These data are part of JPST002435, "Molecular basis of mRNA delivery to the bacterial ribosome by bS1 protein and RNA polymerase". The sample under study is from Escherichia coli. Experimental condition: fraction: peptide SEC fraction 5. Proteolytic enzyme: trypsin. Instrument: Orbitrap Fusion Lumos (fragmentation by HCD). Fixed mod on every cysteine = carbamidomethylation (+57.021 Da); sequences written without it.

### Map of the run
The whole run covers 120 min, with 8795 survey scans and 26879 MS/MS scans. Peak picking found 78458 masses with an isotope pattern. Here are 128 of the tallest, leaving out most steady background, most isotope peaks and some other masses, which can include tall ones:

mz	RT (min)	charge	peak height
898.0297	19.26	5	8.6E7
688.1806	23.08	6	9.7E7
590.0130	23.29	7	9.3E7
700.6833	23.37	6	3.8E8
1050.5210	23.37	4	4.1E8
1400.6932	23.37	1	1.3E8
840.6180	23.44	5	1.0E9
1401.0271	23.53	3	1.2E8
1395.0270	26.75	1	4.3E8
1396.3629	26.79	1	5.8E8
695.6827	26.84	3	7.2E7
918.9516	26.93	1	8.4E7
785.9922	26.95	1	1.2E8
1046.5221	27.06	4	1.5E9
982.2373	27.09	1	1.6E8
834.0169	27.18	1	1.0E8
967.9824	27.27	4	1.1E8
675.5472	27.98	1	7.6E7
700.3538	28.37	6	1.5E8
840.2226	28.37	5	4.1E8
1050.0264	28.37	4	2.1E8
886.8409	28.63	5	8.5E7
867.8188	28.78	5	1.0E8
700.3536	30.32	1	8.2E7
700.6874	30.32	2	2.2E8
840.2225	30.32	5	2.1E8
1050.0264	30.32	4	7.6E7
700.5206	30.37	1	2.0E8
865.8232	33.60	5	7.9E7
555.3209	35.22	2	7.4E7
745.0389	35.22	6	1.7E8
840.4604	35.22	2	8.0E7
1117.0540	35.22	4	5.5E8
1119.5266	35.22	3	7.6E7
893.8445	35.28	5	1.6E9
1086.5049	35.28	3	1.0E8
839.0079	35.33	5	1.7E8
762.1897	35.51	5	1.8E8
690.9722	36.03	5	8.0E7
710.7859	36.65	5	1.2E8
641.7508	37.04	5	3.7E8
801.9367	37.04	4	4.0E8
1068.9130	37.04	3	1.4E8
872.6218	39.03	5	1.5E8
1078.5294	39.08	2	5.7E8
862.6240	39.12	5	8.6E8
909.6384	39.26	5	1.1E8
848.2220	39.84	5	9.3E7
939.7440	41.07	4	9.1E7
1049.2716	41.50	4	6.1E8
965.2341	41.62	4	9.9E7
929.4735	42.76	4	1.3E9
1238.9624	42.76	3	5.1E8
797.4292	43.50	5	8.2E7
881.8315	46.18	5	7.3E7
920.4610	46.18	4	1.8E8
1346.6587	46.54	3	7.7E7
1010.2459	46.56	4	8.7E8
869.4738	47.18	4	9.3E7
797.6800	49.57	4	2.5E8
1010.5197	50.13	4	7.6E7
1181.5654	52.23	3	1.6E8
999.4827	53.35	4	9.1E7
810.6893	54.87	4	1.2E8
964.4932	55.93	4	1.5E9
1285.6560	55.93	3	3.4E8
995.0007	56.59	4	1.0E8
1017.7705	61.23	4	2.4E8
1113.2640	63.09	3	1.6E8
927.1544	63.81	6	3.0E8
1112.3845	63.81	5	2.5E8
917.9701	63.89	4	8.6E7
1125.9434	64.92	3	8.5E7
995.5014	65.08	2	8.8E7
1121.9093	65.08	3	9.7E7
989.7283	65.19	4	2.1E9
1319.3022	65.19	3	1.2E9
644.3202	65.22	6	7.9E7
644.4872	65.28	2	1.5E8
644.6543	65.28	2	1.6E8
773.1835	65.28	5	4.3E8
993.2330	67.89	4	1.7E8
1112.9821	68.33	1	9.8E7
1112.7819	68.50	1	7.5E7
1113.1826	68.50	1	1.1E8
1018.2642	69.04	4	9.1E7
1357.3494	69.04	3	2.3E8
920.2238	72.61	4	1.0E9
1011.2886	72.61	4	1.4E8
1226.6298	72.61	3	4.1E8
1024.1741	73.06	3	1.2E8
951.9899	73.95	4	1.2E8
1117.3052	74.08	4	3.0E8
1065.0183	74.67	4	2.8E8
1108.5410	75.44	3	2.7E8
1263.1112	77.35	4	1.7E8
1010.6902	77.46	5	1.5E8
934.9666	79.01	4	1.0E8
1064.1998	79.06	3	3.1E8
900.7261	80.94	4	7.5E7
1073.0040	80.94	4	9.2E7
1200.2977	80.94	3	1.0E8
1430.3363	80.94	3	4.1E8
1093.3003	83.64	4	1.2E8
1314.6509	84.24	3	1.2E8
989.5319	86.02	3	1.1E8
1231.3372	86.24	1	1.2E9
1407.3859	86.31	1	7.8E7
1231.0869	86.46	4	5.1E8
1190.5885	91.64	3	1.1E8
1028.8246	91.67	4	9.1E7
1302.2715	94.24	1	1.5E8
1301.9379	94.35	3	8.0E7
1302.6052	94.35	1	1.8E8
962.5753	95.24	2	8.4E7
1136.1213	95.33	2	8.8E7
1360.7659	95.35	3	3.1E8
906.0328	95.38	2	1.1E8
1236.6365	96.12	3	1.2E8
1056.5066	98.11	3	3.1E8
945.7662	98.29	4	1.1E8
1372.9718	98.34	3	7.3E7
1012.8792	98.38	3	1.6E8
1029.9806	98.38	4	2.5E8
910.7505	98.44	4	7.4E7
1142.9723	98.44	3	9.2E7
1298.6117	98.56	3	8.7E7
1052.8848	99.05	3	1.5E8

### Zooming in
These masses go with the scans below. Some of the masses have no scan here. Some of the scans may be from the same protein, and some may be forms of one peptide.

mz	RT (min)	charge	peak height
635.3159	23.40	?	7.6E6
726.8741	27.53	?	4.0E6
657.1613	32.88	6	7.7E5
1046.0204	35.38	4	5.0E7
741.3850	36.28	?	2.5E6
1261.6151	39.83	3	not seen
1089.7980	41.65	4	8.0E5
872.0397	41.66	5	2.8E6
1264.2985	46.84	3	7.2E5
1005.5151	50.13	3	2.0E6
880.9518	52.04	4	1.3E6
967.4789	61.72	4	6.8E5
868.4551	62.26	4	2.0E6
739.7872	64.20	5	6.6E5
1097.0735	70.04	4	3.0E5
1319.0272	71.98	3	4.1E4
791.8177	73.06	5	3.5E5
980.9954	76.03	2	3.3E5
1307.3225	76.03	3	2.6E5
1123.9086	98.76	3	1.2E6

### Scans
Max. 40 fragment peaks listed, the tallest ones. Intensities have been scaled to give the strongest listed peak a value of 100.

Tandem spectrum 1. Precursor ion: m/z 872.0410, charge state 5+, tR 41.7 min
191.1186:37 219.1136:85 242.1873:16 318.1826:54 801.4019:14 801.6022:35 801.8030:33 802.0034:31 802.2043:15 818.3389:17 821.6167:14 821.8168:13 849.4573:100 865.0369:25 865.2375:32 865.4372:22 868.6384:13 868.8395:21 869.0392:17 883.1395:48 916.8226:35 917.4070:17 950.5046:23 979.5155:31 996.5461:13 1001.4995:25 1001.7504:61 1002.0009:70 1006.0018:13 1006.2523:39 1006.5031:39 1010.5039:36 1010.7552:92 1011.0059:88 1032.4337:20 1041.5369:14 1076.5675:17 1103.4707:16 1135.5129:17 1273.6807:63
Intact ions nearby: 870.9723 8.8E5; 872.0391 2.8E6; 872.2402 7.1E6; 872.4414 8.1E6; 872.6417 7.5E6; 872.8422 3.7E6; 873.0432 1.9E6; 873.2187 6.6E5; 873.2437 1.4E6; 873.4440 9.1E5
Matched peaks:
y23³⁺	849.46
b2	219.11
y23²⁺	1273.68
b3	318.18
y24³⁺	883.14
a2	191.12
y25³⁺	916.82
y27³⁺	979.52
y26³⁺	950.50
prec-NH3⁵⁺ isotope	868.84
internal PEEFWE	818.34
b9	1135.51
prec-NH3⁵⁺ 2nd isotope	869.04
y29³⁺	1041.54
y17²⁺	996.55
prec-NH3⁵⁺	868.64
Best candidate: AFVPEEFWEVDASTTTPSGEALALQVTHQNDKPFRPVNK [fairly confident, 90%]
Source protein: DNA topoisomerase 1 (topA, P06612)

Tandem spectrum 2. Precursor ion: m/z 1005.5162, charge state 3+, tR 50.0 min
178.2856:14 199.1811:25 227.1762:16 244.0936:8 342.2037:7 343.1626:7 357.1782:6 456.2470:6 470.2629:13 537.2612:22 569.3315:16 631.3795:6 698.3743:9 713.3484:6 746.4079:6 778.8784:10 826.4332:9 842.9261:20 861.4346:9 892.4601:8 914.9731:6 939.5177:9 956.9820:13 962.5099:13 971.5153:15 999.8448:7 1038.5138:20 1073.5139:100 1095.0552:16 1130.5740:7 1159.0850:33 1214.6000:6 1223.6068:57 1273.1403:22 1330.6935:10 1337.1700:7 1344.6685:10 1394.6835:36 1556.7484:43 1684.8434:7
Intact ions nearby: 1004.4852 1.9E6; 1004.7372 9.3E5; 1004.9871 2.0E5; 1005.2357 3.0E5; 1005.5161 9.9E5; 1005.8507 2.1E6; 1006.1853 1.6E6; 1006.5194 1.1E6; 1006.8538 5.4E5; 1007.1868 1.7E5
Matched peaks:
y9	1073.51
y22²⁺	1223.61
y14	1556.75
y25²⁺	1394.68
y21²⁺	1159.09
a2	199.18
y9²⁺	537.26
y23²⁺	1273.14
y18²⁺	1038.51
y15²⁺	842.93
b2	227.18
y19²⁺	1095.06
b5	569.33
b18²⁺	971.52
b4	470.26
y17²⁺	956.98
b18-H2O²⁺	962.51
b12	1330.69
y12	1344.67
y14²⁺	778.88
b8	826.43
b6	698.37
b9	939.52
y7	861.43
internal DQ	244.09
y16²⁺	892.46
prec-NH3³⁺	999.84
internal DQV	343.16
y24²⁺	1337.17
y15	1684.84
y20²⁺	1130.57
b3	342.20
internal IDQV	456.25
internal IDQ	357.18
y5	631.38
b11-NH3	1214.60
y6	746.41
b17²⁺	914.97
Best candidate: LIDQVEGALYEVKPDASIPDDDTELLR [confident, 99%]
Source protein: Anti-adapter protein IraP (iraP, P0AAP0)

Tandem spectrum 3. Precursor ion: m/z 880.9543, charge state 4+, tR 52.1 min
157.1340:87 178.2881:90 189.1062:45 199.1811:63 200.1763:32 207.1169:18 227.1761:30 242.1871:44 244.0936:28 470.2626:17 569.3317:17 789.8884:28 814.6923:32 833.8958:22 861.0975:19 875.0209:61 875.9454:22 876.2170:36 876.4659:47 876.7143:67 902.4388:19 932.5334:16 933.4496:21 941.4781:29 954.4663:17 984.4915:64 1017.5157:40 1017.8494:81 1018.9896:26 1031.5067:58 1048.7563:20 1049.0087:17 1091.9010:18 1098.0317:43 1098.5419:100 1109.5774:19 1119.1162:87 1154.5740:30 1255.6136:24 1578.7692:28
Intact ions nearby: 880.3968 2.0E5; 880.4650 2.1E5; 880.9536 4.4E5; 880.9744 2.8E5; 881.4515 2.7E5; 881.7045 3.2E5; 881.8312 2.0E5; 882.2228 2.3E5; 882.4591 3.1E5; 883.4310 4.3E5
Matched peaks:
y29³⁺	1098.54
y27³⁺ isotope	1017.85
y26³⁺	984.49
a2	199.18
y18²⁺	1031.51
y27³⁺	1017.52
b2	227.18
y25³⁺	941.48
y13²⁺	789.89
y13	1578.77
y22³⁺	861.10
b5	569.33
b4	470.26
Best candidate: LIDQVEGALYEVKPDASIPDDDTELLRDYVK with an M+1 precursor [tentative, 60%]; something unlisted [tentative, 40%]
Source protein: Anti-adapter protein IraP (iraP, P0AAP0), if the peptide is right

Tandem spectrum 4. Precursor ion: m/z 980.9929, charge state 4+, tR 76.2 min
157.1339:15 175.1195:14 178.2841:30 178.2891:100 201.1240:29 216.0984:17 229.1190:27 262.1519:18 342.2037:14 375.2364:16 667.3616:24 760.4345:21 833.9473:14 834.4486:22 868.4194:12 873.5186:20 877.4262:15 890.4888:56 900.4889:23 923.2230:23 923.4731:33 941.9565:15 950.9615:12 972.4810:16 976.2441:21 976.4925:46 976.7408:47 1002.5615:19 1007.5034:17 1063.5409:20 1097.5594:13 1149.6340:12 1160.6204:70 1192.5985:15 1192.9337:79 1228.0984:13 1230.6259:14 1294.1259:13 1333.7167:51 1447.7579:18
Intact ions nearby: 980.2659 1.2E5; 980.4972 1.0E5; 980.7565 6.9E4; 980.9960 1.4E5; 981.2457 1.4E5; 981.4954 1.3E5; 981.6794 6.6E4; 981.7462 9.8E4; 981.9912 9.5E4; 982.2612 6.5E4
Matched peaks:
y33³⁺	1192.93
y12	1333.72
prec-NH3⁴⁺ isotope	976.74
prec-NH3⁴⁺	976.49
internal LS	201.12
y12²⁺	667.36
y7	760.43
prec-H2O⁴⁺	976.24
y8	873.52
y9	1002.56
y13	1447.76
y2	262.15
b18²⁺	1007.50
b2	216.10
y3	375.24
b17-H2O²⁺	941.96
b16²⁺	877.43
y1	175.12
b24²⁺	1294.13
b23-H2O²⁺	1228.10
b16-H2O²⁺	868.42
b17²⁺	950.96
y10	1149.63
Best candidate: SQQDAFLPHIEDGTITFIGATTENPSFELNSALLSR with an M+1 precursor [fairly confident, 90%]
Source protein: Replication-associated recombination protein A (rarA, P0AAZ6)

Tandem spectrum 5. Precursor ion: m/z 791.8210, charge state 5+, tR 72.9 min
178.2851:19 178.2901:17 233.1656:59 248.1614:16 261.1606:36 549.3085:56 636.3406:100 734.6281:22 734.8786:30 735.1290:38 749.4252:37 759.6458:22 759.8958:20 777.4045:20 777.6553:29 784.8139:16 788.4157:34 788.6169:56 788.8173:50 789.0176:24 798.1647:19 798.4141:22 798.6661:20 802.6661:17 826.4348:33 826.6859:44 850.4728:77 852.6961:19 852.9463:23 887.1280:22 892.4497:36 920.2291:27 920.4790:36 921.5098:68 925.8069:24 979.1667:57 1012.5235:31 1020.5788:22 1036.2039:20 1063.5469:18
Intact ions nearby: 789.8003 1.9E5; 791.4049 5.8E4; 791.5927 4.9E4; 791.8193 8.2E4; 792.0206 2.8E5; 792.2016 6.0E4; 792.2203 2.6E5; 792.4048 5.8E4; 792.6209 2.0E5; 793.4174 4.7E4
Matched peaks:
y6	636.34
y8	850.47
y9	921.51
a2	233.17
b26³⁺	979.17
prec-NH3⁵⁺ isotope	788.62
y5	549.31
prec-NH3⁵⁺ 2nd isotope	788.82
y7	749.43
b2	261.16
prec-NH3⁵⁺	788.42
prec-NH3⁵⁺ 3rd isotope	789.02
y10	1020.58
b24³⁺	887.13
y2	248.16
Best candidate: LFSTGNHPIETLLPLYHLHAAGFEFEVATISGLMTK [fairly confident, 90%]
Source protein: Protein/nucleic acid deglycase HchA (hchA, Q8XB78)

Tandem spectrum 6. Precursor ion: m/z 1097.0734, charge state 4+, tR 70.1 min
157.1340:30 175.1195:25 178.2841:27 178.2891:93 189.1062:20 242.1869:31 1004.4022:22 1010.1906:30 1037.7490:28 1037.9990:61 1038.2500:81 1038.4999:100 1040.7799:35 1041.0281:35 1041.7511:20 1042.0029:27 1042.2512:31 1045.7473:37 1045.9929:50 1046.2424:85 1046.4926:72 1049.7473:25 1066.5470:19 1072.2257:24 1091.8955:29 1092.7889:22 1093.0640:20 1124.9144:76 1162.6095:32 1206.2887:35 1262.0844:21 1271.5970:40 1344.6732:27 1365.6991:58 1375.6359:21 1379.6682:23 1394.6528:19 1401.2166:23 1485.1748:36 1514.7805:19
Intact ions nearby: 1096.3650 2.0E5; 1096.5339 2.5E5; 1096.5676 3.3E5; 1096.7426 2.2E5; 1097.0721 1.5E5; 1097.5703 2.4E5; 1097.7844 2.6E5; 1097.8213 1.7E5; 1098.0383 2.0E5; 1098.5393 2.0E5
Matched peaks:
y31³⁺	1124.91
y24²⁺	1365.70
y33³⁺	1206.29
y32³⁺	1162.61
y27³⁺	1010.19
y1	175.12
y29³⁺	1072.23
y25²⁺	1401.22
y27²⁺	1514.78
Best candidate: ILQDEGLMISASVVQAPVFYGHAQMVNFEALRPLAAE(me)EAR [doubtful, 10%]; ILQDEGLMISASVVQAPVFYGHAQMVNFEALRPLAAEE(me)AR [doubtful, 10%]; ILQDEGLMISASVVQAPVFYGHAQMVNFE(me)ALRPLAAEEAR [doubtful, 10%]; ILQDEGLMISASVVQAPVFYGHAQMVNFEALR(me)PLAAEEAR [doubtful, 5%]; something unlisted [leaning, 65%]
Positional isomers that this scan does not fully resolve.
Source protein: USG-1 protein (usg, P08390), if the peptide is right

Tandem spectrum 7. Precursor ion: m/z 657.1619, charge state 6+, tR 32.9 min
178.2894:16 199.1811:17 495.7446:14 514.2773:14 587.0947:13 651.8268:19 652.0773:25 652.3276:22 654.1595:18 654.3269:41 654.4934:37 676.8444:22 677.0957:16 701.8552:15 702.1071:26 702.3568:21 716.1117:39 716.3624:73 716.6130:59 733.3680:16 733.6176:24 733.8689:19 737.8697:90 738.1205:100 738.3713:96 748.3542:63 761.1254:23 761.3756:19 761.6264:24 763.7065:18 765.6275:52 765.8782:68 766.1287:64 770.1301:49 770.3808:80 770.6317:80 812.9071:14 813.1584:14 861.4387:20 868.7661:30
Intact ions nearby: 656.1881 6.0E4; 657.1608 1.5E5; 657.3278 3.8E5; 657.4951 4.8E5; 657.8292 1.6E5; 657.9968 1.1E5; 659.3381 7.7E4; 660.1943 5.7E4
Matched peaks:
b7	748.35
prec-NH3⁶⁺	654.33
prec-NH3⁶⁺ isotope	654.49
y22³⁺	868.77
b8	861.44
y19³⁺	763.71
prec-H2O⁶⁺	654.16
a2	199.18
y8²⁺	514.28
Best candidate: LLDDAYGIESGTVTTIHSAMHDQQVIDAYHPDLRR [tentative, 60%]; something unlisted [tentative, 40%]
Source protein: D-erythrose-4-phosphate dehydrogenase (epd, P0A9B8), if the peptide is right

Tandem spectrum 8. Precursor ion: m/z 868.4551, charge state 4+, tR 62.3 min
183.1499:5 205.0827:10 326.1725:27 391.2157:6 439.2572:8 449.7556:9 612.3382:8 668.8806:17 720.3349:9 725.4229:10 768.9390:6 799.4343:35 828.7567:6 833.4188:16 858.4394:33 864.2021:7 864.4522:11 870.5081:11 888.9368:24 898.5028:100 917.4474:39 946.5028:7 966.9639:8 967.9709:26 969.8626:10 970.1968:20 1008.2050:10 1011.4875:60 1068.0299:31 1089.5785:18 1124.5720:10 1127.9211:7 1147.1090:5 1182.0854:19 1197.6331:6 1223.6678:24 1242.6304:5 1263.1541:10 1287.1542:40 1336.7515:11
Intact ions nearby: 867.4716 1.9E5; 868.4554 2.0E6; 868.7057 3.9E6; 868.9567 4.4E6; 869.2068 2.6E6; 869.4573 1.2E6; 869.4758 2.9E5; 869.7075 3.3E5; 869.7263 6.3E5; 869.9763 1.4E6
Matched peaks:
y10²⁺	668.88
y10	1336.75
prec-NH3⁴⁺ isotope	864.45
y11²⁺	725.42
prec-NH3⁴⁺	864.20
Best candidate: TANDFYIPEDEPFKIIGALPYLYEINLRR [doubtful, 35%]; something unlisted [leaning, 65%]

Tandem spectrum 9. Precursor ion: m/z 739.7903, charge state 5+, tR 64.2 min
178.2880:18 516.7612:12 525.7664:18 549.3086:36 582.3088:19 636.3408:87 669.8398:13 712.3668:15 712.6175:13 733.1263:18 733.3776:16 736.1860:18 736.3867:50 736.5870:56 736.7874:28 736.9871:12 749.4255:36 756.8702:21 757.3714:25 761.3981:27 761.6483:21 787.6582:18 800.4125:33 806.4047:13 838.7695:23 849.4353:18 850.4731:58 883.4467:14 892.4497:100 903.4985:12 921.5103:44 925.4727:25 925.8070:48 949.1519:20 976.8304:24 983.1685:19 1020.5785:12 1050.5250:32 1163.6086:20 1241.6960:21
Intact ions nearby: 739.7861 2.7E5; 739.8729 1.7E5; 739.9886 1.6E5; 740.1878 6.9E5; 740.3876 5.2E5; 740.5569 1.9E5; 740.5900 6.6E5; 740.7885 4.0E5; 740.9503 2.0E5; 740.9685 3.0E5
Compared with scan 5, this peptide measures about 260.15 Da lighter. Recurring here: that scan's y5, y6, y7, y8, y9 and y10. Moved by the same mass, divided by the ion's charge: that scan's b24³⁺ to 800.41 (b22³⁺ here), b26³⁺ to 892.45 (b24³⁺ here).
Matched peaks:
b24³⁺	892.45
y6	636.34
y8	850.47
prec-NH3⁵⁺ isotope	736.59
prec-NH3⁵⁺	736.39
b25³⁺ isotope	925.81
y9	921.51
y5	549.31
y7	749.43
b22³⁺	800.41
b10	1050.53
prec-NH3⁵⁺ 2nd isotope	736.79
b25³⁺	925.47
b11	1163.61
b26³⁺	949.15
b11²⁺	582.31
prec-H2O⁵⁺	736.19
b10²⁺	525.77
b23³⁺	849.44
y15-H2O²⁺	806.40
y10	1020.58
b10-H2O²⁺	516.76
prec-NH3⁵⁺ 3rd isotope	736.99
y9-H2O	903.50
Best candidate: STGNHPIETLLPLYHLHAAGFEFEVATISGLMTK [fairly confident, 90%]
Source protein: Protein/nucleic acid deglycase HchA (hchA, Q8XB78)

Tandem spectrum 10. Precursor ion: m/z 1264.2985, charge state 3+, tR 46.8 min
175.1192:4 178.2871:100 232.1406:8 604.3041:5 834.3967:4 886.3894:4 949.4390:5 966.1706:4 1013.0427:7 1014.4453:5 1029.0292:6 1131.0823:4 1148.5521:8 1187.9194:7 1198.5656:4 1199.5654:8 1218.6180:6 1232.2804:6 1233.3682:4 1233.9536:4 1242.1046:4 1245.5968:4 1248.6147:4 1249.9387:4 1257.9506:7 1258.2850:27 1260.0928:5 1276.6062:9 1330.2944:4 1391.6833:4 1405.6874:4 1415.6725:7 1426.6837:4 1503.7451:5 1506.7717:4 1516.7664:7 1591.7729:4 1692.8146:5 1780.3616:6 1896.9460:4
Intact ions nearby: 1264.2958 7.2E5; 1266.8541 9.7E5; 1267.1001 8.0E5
Matched peaks:
prec-NH3³⁺	1258.29
y11	1276.61
y2	232.14
y10	1148.55
b11 isotope	1199.57
prec-H2O³⁺	1257.95
y29²⁺	1516.77
y33³⁺	1187.92
y13	1503.75
b9	1014.45
y5	604.30
b13	1426.68
b18	1896.95
b11	1198.57
y1	175.12
y7	834.40
b7	886.39
b24-H2O²⁺	1248.61
Best candidate: VEMFNHQGALAN(deam)LTAAINTTTSNIQSLNTEEKDGR with an M+1 precursor [tentative, 40%]; VEMFNHQGALANLTAAINTTTSNIQSLNTEEKDGR with an M+2 precursor [doubtful, 35%]; VEMFNHQGALANLTAAINTTTSN(deam)IQSLNTEEKDGR with an M+1 precursor [doubtful, 10%]; VEMFNHQGALANLTAAIN(deam)TTTSNIQSLNTEEKDGR with an M+1 precursor [doubtful, 5%]
A deamidated peptide is hard to tell from a heavier isotope of the unmodified one.
Source protein: Guanosine-3',5'-bis(diphosphate) 3'-pyrophosphohydrolase (spoT, P0AG25)

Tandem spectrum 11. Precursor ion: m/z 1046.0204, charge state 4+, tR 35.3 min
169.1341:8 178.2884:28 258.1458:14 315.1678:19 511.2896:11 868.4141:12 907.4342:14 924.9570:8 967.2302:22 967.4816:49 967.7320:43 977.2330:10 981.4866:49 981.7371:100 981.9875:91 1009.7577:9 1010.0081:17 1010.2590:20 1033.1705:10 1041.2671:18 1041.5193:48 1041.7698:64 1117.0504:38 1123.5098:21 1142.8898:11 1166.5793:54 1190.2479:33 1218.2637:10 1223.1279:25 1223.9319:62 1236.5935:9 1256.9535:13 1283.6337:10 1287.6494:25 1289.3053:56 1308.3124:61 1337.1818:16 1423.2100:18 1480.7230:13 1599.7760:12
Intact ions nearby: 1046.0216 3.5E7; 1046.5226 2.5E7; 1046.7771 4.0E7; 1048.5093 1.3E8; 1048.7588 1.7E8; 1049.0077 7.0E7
Matched peaks:
prec-NH3⁴⁺	1041.77
b8	981.49
b28³⁺	1041.52
b16²⁺	907.43
b13	1480.72
Best candidate: RTFTTM(ox)LNDLGVDPHVVEQLTGHQMPGMQRVYNHSR [tentative, 55%]; something unlisted [tentative, 45%]
Source protein: Integrase of prophage CP-933C (Z1835, Q8X775), if the peptide is right

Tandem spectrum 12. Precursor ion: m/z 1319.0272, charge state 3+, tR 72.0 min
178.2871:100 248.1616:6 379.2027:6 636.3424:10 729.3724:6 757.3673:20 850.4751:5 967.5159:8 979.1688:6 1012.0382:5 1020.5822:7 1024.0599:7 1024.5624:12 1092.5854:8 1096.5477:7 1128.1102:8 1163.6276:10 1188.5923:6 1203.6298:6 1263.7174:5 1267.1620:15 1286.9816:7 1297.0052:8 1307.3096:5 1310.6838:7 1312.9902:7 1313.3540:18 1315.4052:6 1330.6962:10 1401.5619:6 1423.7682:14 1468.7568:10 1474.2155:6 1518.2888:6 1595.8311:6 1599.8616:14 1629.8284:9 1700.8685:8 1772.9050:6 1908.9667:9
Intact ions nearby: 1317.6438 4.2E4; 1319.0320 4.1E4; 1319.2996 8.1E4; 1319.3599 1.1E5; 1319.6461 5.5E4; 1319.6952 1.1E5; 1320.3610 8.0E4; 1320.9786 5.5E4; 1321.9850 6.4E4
The same neutral mass as scan 5, at another charge. The peaks in common include that scan's y2, y6, y8 and y10.
Matched peaks:
b7	757.37
prec-NH3³⁺	1313.35
y29²⁺	1599.86
b13	1423.77
b18²⁺ isotope	1024.56
b21²⁺	1163.63
y6	636.34
y18	1908.97
y15	1629.83
y16	1700.87
b20²⁺	1128.11
b19²⁺	1092.59
b12	1310.68
b18²⁺	1024.06
y10	1020.58
b10	1096.55
y3	379.20
y2	248.16
a7	729.37
y8	850.48
Best candidate: LFSTGNHPIETLLPLYHLHAAGFEFEVATISGLMTK [fairly confident, 90%]
Source protein: Protein/nucleic acid deglycase HchA (hchA, Q8XB78)

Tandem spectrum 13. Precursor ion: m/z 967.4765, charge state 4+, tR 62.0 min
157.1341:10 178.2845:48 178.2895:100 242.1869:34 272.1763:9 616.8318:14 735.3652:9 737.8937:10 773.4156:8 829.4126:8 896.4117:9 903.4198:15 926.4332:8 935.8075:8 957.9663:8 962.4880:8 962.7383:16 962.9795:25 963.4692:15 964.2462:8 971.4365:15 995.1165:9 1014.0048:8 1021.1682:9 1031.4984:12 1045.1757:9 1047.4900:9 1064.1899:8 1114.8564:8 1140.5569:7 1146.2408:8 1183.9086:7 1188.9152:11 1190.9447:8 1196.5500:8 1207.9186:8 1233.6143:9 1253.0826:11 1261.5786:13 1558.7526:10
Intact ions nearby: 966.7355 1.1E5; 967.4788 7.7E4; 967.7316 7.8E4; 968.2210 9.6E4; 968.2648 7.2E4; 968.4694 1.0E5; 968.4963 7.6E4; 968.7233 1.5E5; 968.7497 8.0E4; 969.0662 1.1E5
Matched peaks:
prec-H2O⁴⁺	962.98
b12²⁺	616.83
y24²⁺	1261.58
y20²⁺	1031.50
y24-NH3²⁺	1253.08
b14²⁺	737.89
a2	157.13
y7	735.37
b29³⁺	1021.17
y13	1233.61
y32³⁺	1114.86
b35³⁺	1207.92
b15²⁺	773.42
b33³⁺	1140.56
Best candidate: ALLNLGHTFGHAIEAEMGYGN(deam)WLHGEAVAAGMVMAAR [tentative, 50%]; ALLNLGHTFGHAIEAEMGYGNWLHGEAVAAGMVMAAR with an M+1 precursor [doubtful, 30%]; something unlisted [doubtful, 20%]
A deamidated peptide is hard to tell from a heavier isotope of the unmodified one.
Source protein: 3-dehydroquinate synthase (aroB, Q8X824), if the peptide is right

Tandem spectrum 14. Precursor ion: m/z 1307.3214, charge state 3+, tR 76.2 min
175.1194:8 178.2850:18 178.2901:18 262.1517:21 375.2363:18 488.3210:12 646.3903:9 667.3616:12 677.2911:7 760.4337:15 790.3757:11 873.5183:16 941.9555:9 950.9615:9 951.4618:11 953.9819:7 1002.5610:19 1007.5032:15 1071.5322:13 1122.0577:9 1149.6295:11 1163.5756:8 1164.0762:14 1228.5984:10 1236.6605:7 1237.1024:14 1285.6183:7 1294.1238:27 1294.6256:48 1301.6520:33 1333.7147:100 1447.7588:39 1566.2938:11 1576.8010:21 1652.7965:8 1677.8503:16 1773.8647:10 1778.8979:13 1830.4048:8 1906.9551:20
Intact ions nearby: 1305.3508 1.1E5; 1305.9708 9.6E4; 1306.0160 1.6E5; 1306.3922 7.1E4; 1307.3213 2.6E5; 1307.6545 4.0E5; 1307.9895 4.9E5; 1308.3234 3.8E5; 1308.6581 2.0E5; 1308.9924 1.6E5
Matched peaks:
y12	1333.71
b24²⁺ isotope	1294.63
y13	1447.76
prec-NH3³⁺	1301.65
b24²⁺	1294.12
y2	262.15
y14	1576.80
y18	1906.96
y9	1002.56
y3	375.24
y15	1677.85
y8	873.52
b18²⁺	1007.50
y7	760.43
b22-NH3²⁺	1164.08
b23²⁺	1237.10
b20²⁺	1071.53
y16	1778.90
y12²⁺	667.36
y4	488.32
b17²⁺ isotope	951.46
b7	790.38
y10	1149.63
b23-NH3²⁺	1228.60
b17-H2O²⁺	941.96
y6	646.39
b21²⁺	1122.06
b17²⁺	950.96
b22-H2O²⁺	1163.58
y1	175.12
b15	1652.80
y11	1236.66
b24-NH3²⁺	1285.62
y18²⁺	953.98
b6	677.29
Best candidate: SQQDAFLPHIEDGTITFIGATTENPSFELNSALLSR [confident, 99%]
Source protein: Replication-associated recombination protein A (rarA, P0AAZ6)

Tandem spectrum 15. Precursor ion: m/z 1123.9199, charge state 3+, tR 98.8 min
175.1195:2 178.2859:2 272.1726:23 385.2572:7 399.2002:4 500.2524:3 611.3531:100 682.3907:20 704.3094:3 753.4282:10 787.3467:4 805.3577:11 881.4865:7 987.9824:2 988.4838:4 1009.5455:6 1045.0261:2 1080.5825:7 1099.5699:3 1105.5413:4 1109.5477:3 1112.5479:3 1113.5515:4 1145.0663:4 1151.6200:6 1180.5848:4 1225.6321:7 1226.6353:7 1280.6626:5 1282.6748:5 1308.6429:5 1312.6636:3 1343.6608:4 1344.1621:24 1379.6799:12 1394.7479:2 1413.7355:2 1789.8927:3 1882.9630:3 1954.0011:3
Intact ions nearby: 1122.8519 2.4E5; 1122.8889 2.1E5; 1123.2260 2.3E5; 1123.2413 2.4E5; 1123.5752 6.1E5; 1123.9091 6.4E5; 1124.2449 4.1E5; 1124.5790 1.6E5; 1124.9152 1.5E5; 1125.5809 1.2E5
Matched peaks:
y5	611.35
y2	272.17
y6	682.39
b7	805.36
y7	753.43
y3	385.26
y10	1080.58
b11 isotope	1226.64
y8	881.49
b11	1225.63
y11	1151.62
y9	1009.55
y12	1280.66
b10 isotope	1113.55
b7-H2O	787.35
internal AAQQ	399.20
b10	1112.55
b6	704.31
b4	500.25
b12	1312.66
y1	175.12
Best candidate: ELWAGM(ox)TPPLLSSFEIDALEAAQQAAPELPR with an M+2 precursor [fairly confident, 90%]
Source protein: Glycerophosphodiester phosphodiesterase, cytoplasmic (ugpQ, P10908)

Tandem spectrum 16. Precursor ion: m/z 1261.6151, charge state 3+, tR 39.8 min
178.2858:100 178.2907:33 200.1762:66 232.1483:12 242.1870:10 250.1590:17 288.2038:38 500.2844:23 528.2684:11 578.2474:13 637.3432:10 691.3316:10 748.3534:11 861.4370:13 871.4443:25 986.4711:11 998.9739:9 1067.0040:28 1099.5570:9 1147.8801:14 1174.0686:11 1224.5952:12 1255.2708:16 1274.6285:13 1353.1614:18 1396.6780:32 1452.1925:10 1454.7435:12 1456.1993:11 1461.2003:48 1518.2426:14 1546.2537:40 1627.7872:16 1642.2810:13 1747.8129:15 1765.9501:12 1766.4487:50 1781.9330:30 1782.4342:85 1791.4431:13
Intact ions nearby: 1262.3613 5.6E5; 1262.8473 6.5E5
Matched peaks:
y26²⁺	1461.20
y28²⁺	1546.25
y2	288.20
y25²⁺	1396.68
y18²⁺	1067.00
y7	871.44
y4	500.28
y24²⁺	1353.16
prec-H2O³⁺	1255.27
y29²⁺	1627.79
b32²⁺	1747.81
b8	861.44
y12	1454.74
y21²⁺	1224.60
b7	748.35
y8	986.47
b5	528.27
y20²⁺	1174.07
b27²⁺	1456.20
b6	691.33
y5	637.34
y26-H2O²⁺	1452.19
y9	1099.56
Best candidate: LLDDAYGIESGTVTTIHSAMHDQQVIDAYHPDLR with an M+1 precursor [fairly confident, 90%]
Source protein: D-erythrose-4-phosphate dehydrogenase (epd, P0A9B8)

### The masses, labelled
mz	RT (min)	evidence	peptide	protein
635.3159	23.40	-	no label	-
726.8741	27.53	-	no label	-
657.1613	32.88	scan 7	LLDDAYGIESGTVTTIHSAMHDQQVIDAYHPDLRR (uncertain)	epd, if the peptide is right
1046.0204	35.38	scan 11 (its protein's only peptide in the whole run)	RTFTTM(ox)LNDLGVDPHVVEQLTGHQMPGMQRVYNHSR (uncertain)	Integrase of prophage CP-933C (Q8X775), if the peptide is right (rests on one peptide)
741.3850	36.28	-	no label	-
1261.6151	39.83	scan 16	LLDDAYGIESGTVTTIHSAMHDQQVIDAYHPDLR with an M+1 precursor	epd
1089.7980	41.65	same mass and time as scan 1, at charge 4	AFVPEEFWEVDASTTTPSGEALALQVTHQNDKPFRPVNK	topA
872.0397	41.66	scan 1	AFVPEEFWEVDASTTTPSGEALALQVTHQNDKPFRPVNK	topA
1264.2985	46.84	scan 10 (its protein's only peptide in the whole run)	VEMFNHQGALAN(deam)LTAAINTTTSNIQSLNTEEKDGR with an M+1 precursor (uncertain)	spoT (rests on one peptide)
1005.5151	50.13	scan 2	LIDQVEGALYEVKPDASIPDDDTELLR	iraP
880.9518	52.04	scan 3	LIDQVEGALYEVKPDASIPDDDTELLRDYVK with an M+1 precursor (uncertain)	iraP, if the peptide is right
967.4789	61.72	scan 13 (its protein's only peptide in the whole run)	ALLNLGHTFGHAIEAEMGYGN(deam)WLHGEAVAAGMVMAAR (only a guess)	aroB, if the peptide is right (rests on one peptide)
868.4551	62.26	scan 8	TANDFYIPEDEPFKIIGALPYLYEINLRR (only a guess)	-
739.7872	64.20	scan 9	STGNHPIETLLPLYHLHAAGFEFEVATISGLMTK	hchA
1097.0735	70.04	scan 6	ILQDEGLMISASVVQAPVFYGHAQMVNFEALRPLAAE(me)EAR (only a guess)	usg, if the peptide is right
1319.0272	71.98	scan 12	LFSTGNHPIETLLPLYHLHAAGFEFEVATISGLMTK	hchA
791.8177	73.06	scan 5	LFSTGNHPIETLLPLYHLHAAGFEFEVATISGLMTK	hchA
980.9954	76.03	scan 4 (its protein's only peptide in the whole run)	SQQDAFLPHIEDGTITFIGATTENPSFELNSALLSR with an M+1 precursor	rarA (rests on one peptide)
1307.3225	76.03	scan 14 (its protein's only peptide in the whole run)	SQQDAFLPHIEDGTITFIGATTENPSFELNSALLSR	rarA (rests on one peptide)
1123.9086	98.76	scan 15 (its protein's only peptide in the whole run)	ELWAGM(ox)TPPLLSSFEIDALEAAQQAAPELPR with an M+2 precursor	ugpQ (rests on one peptide)

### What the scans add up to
- Scans 5, 9 and 12: 2 peptides of Protein/nucleic acid deglycase HchA (hchA, Q8XB78). These scans cover residues 68-103 of its 283 residues.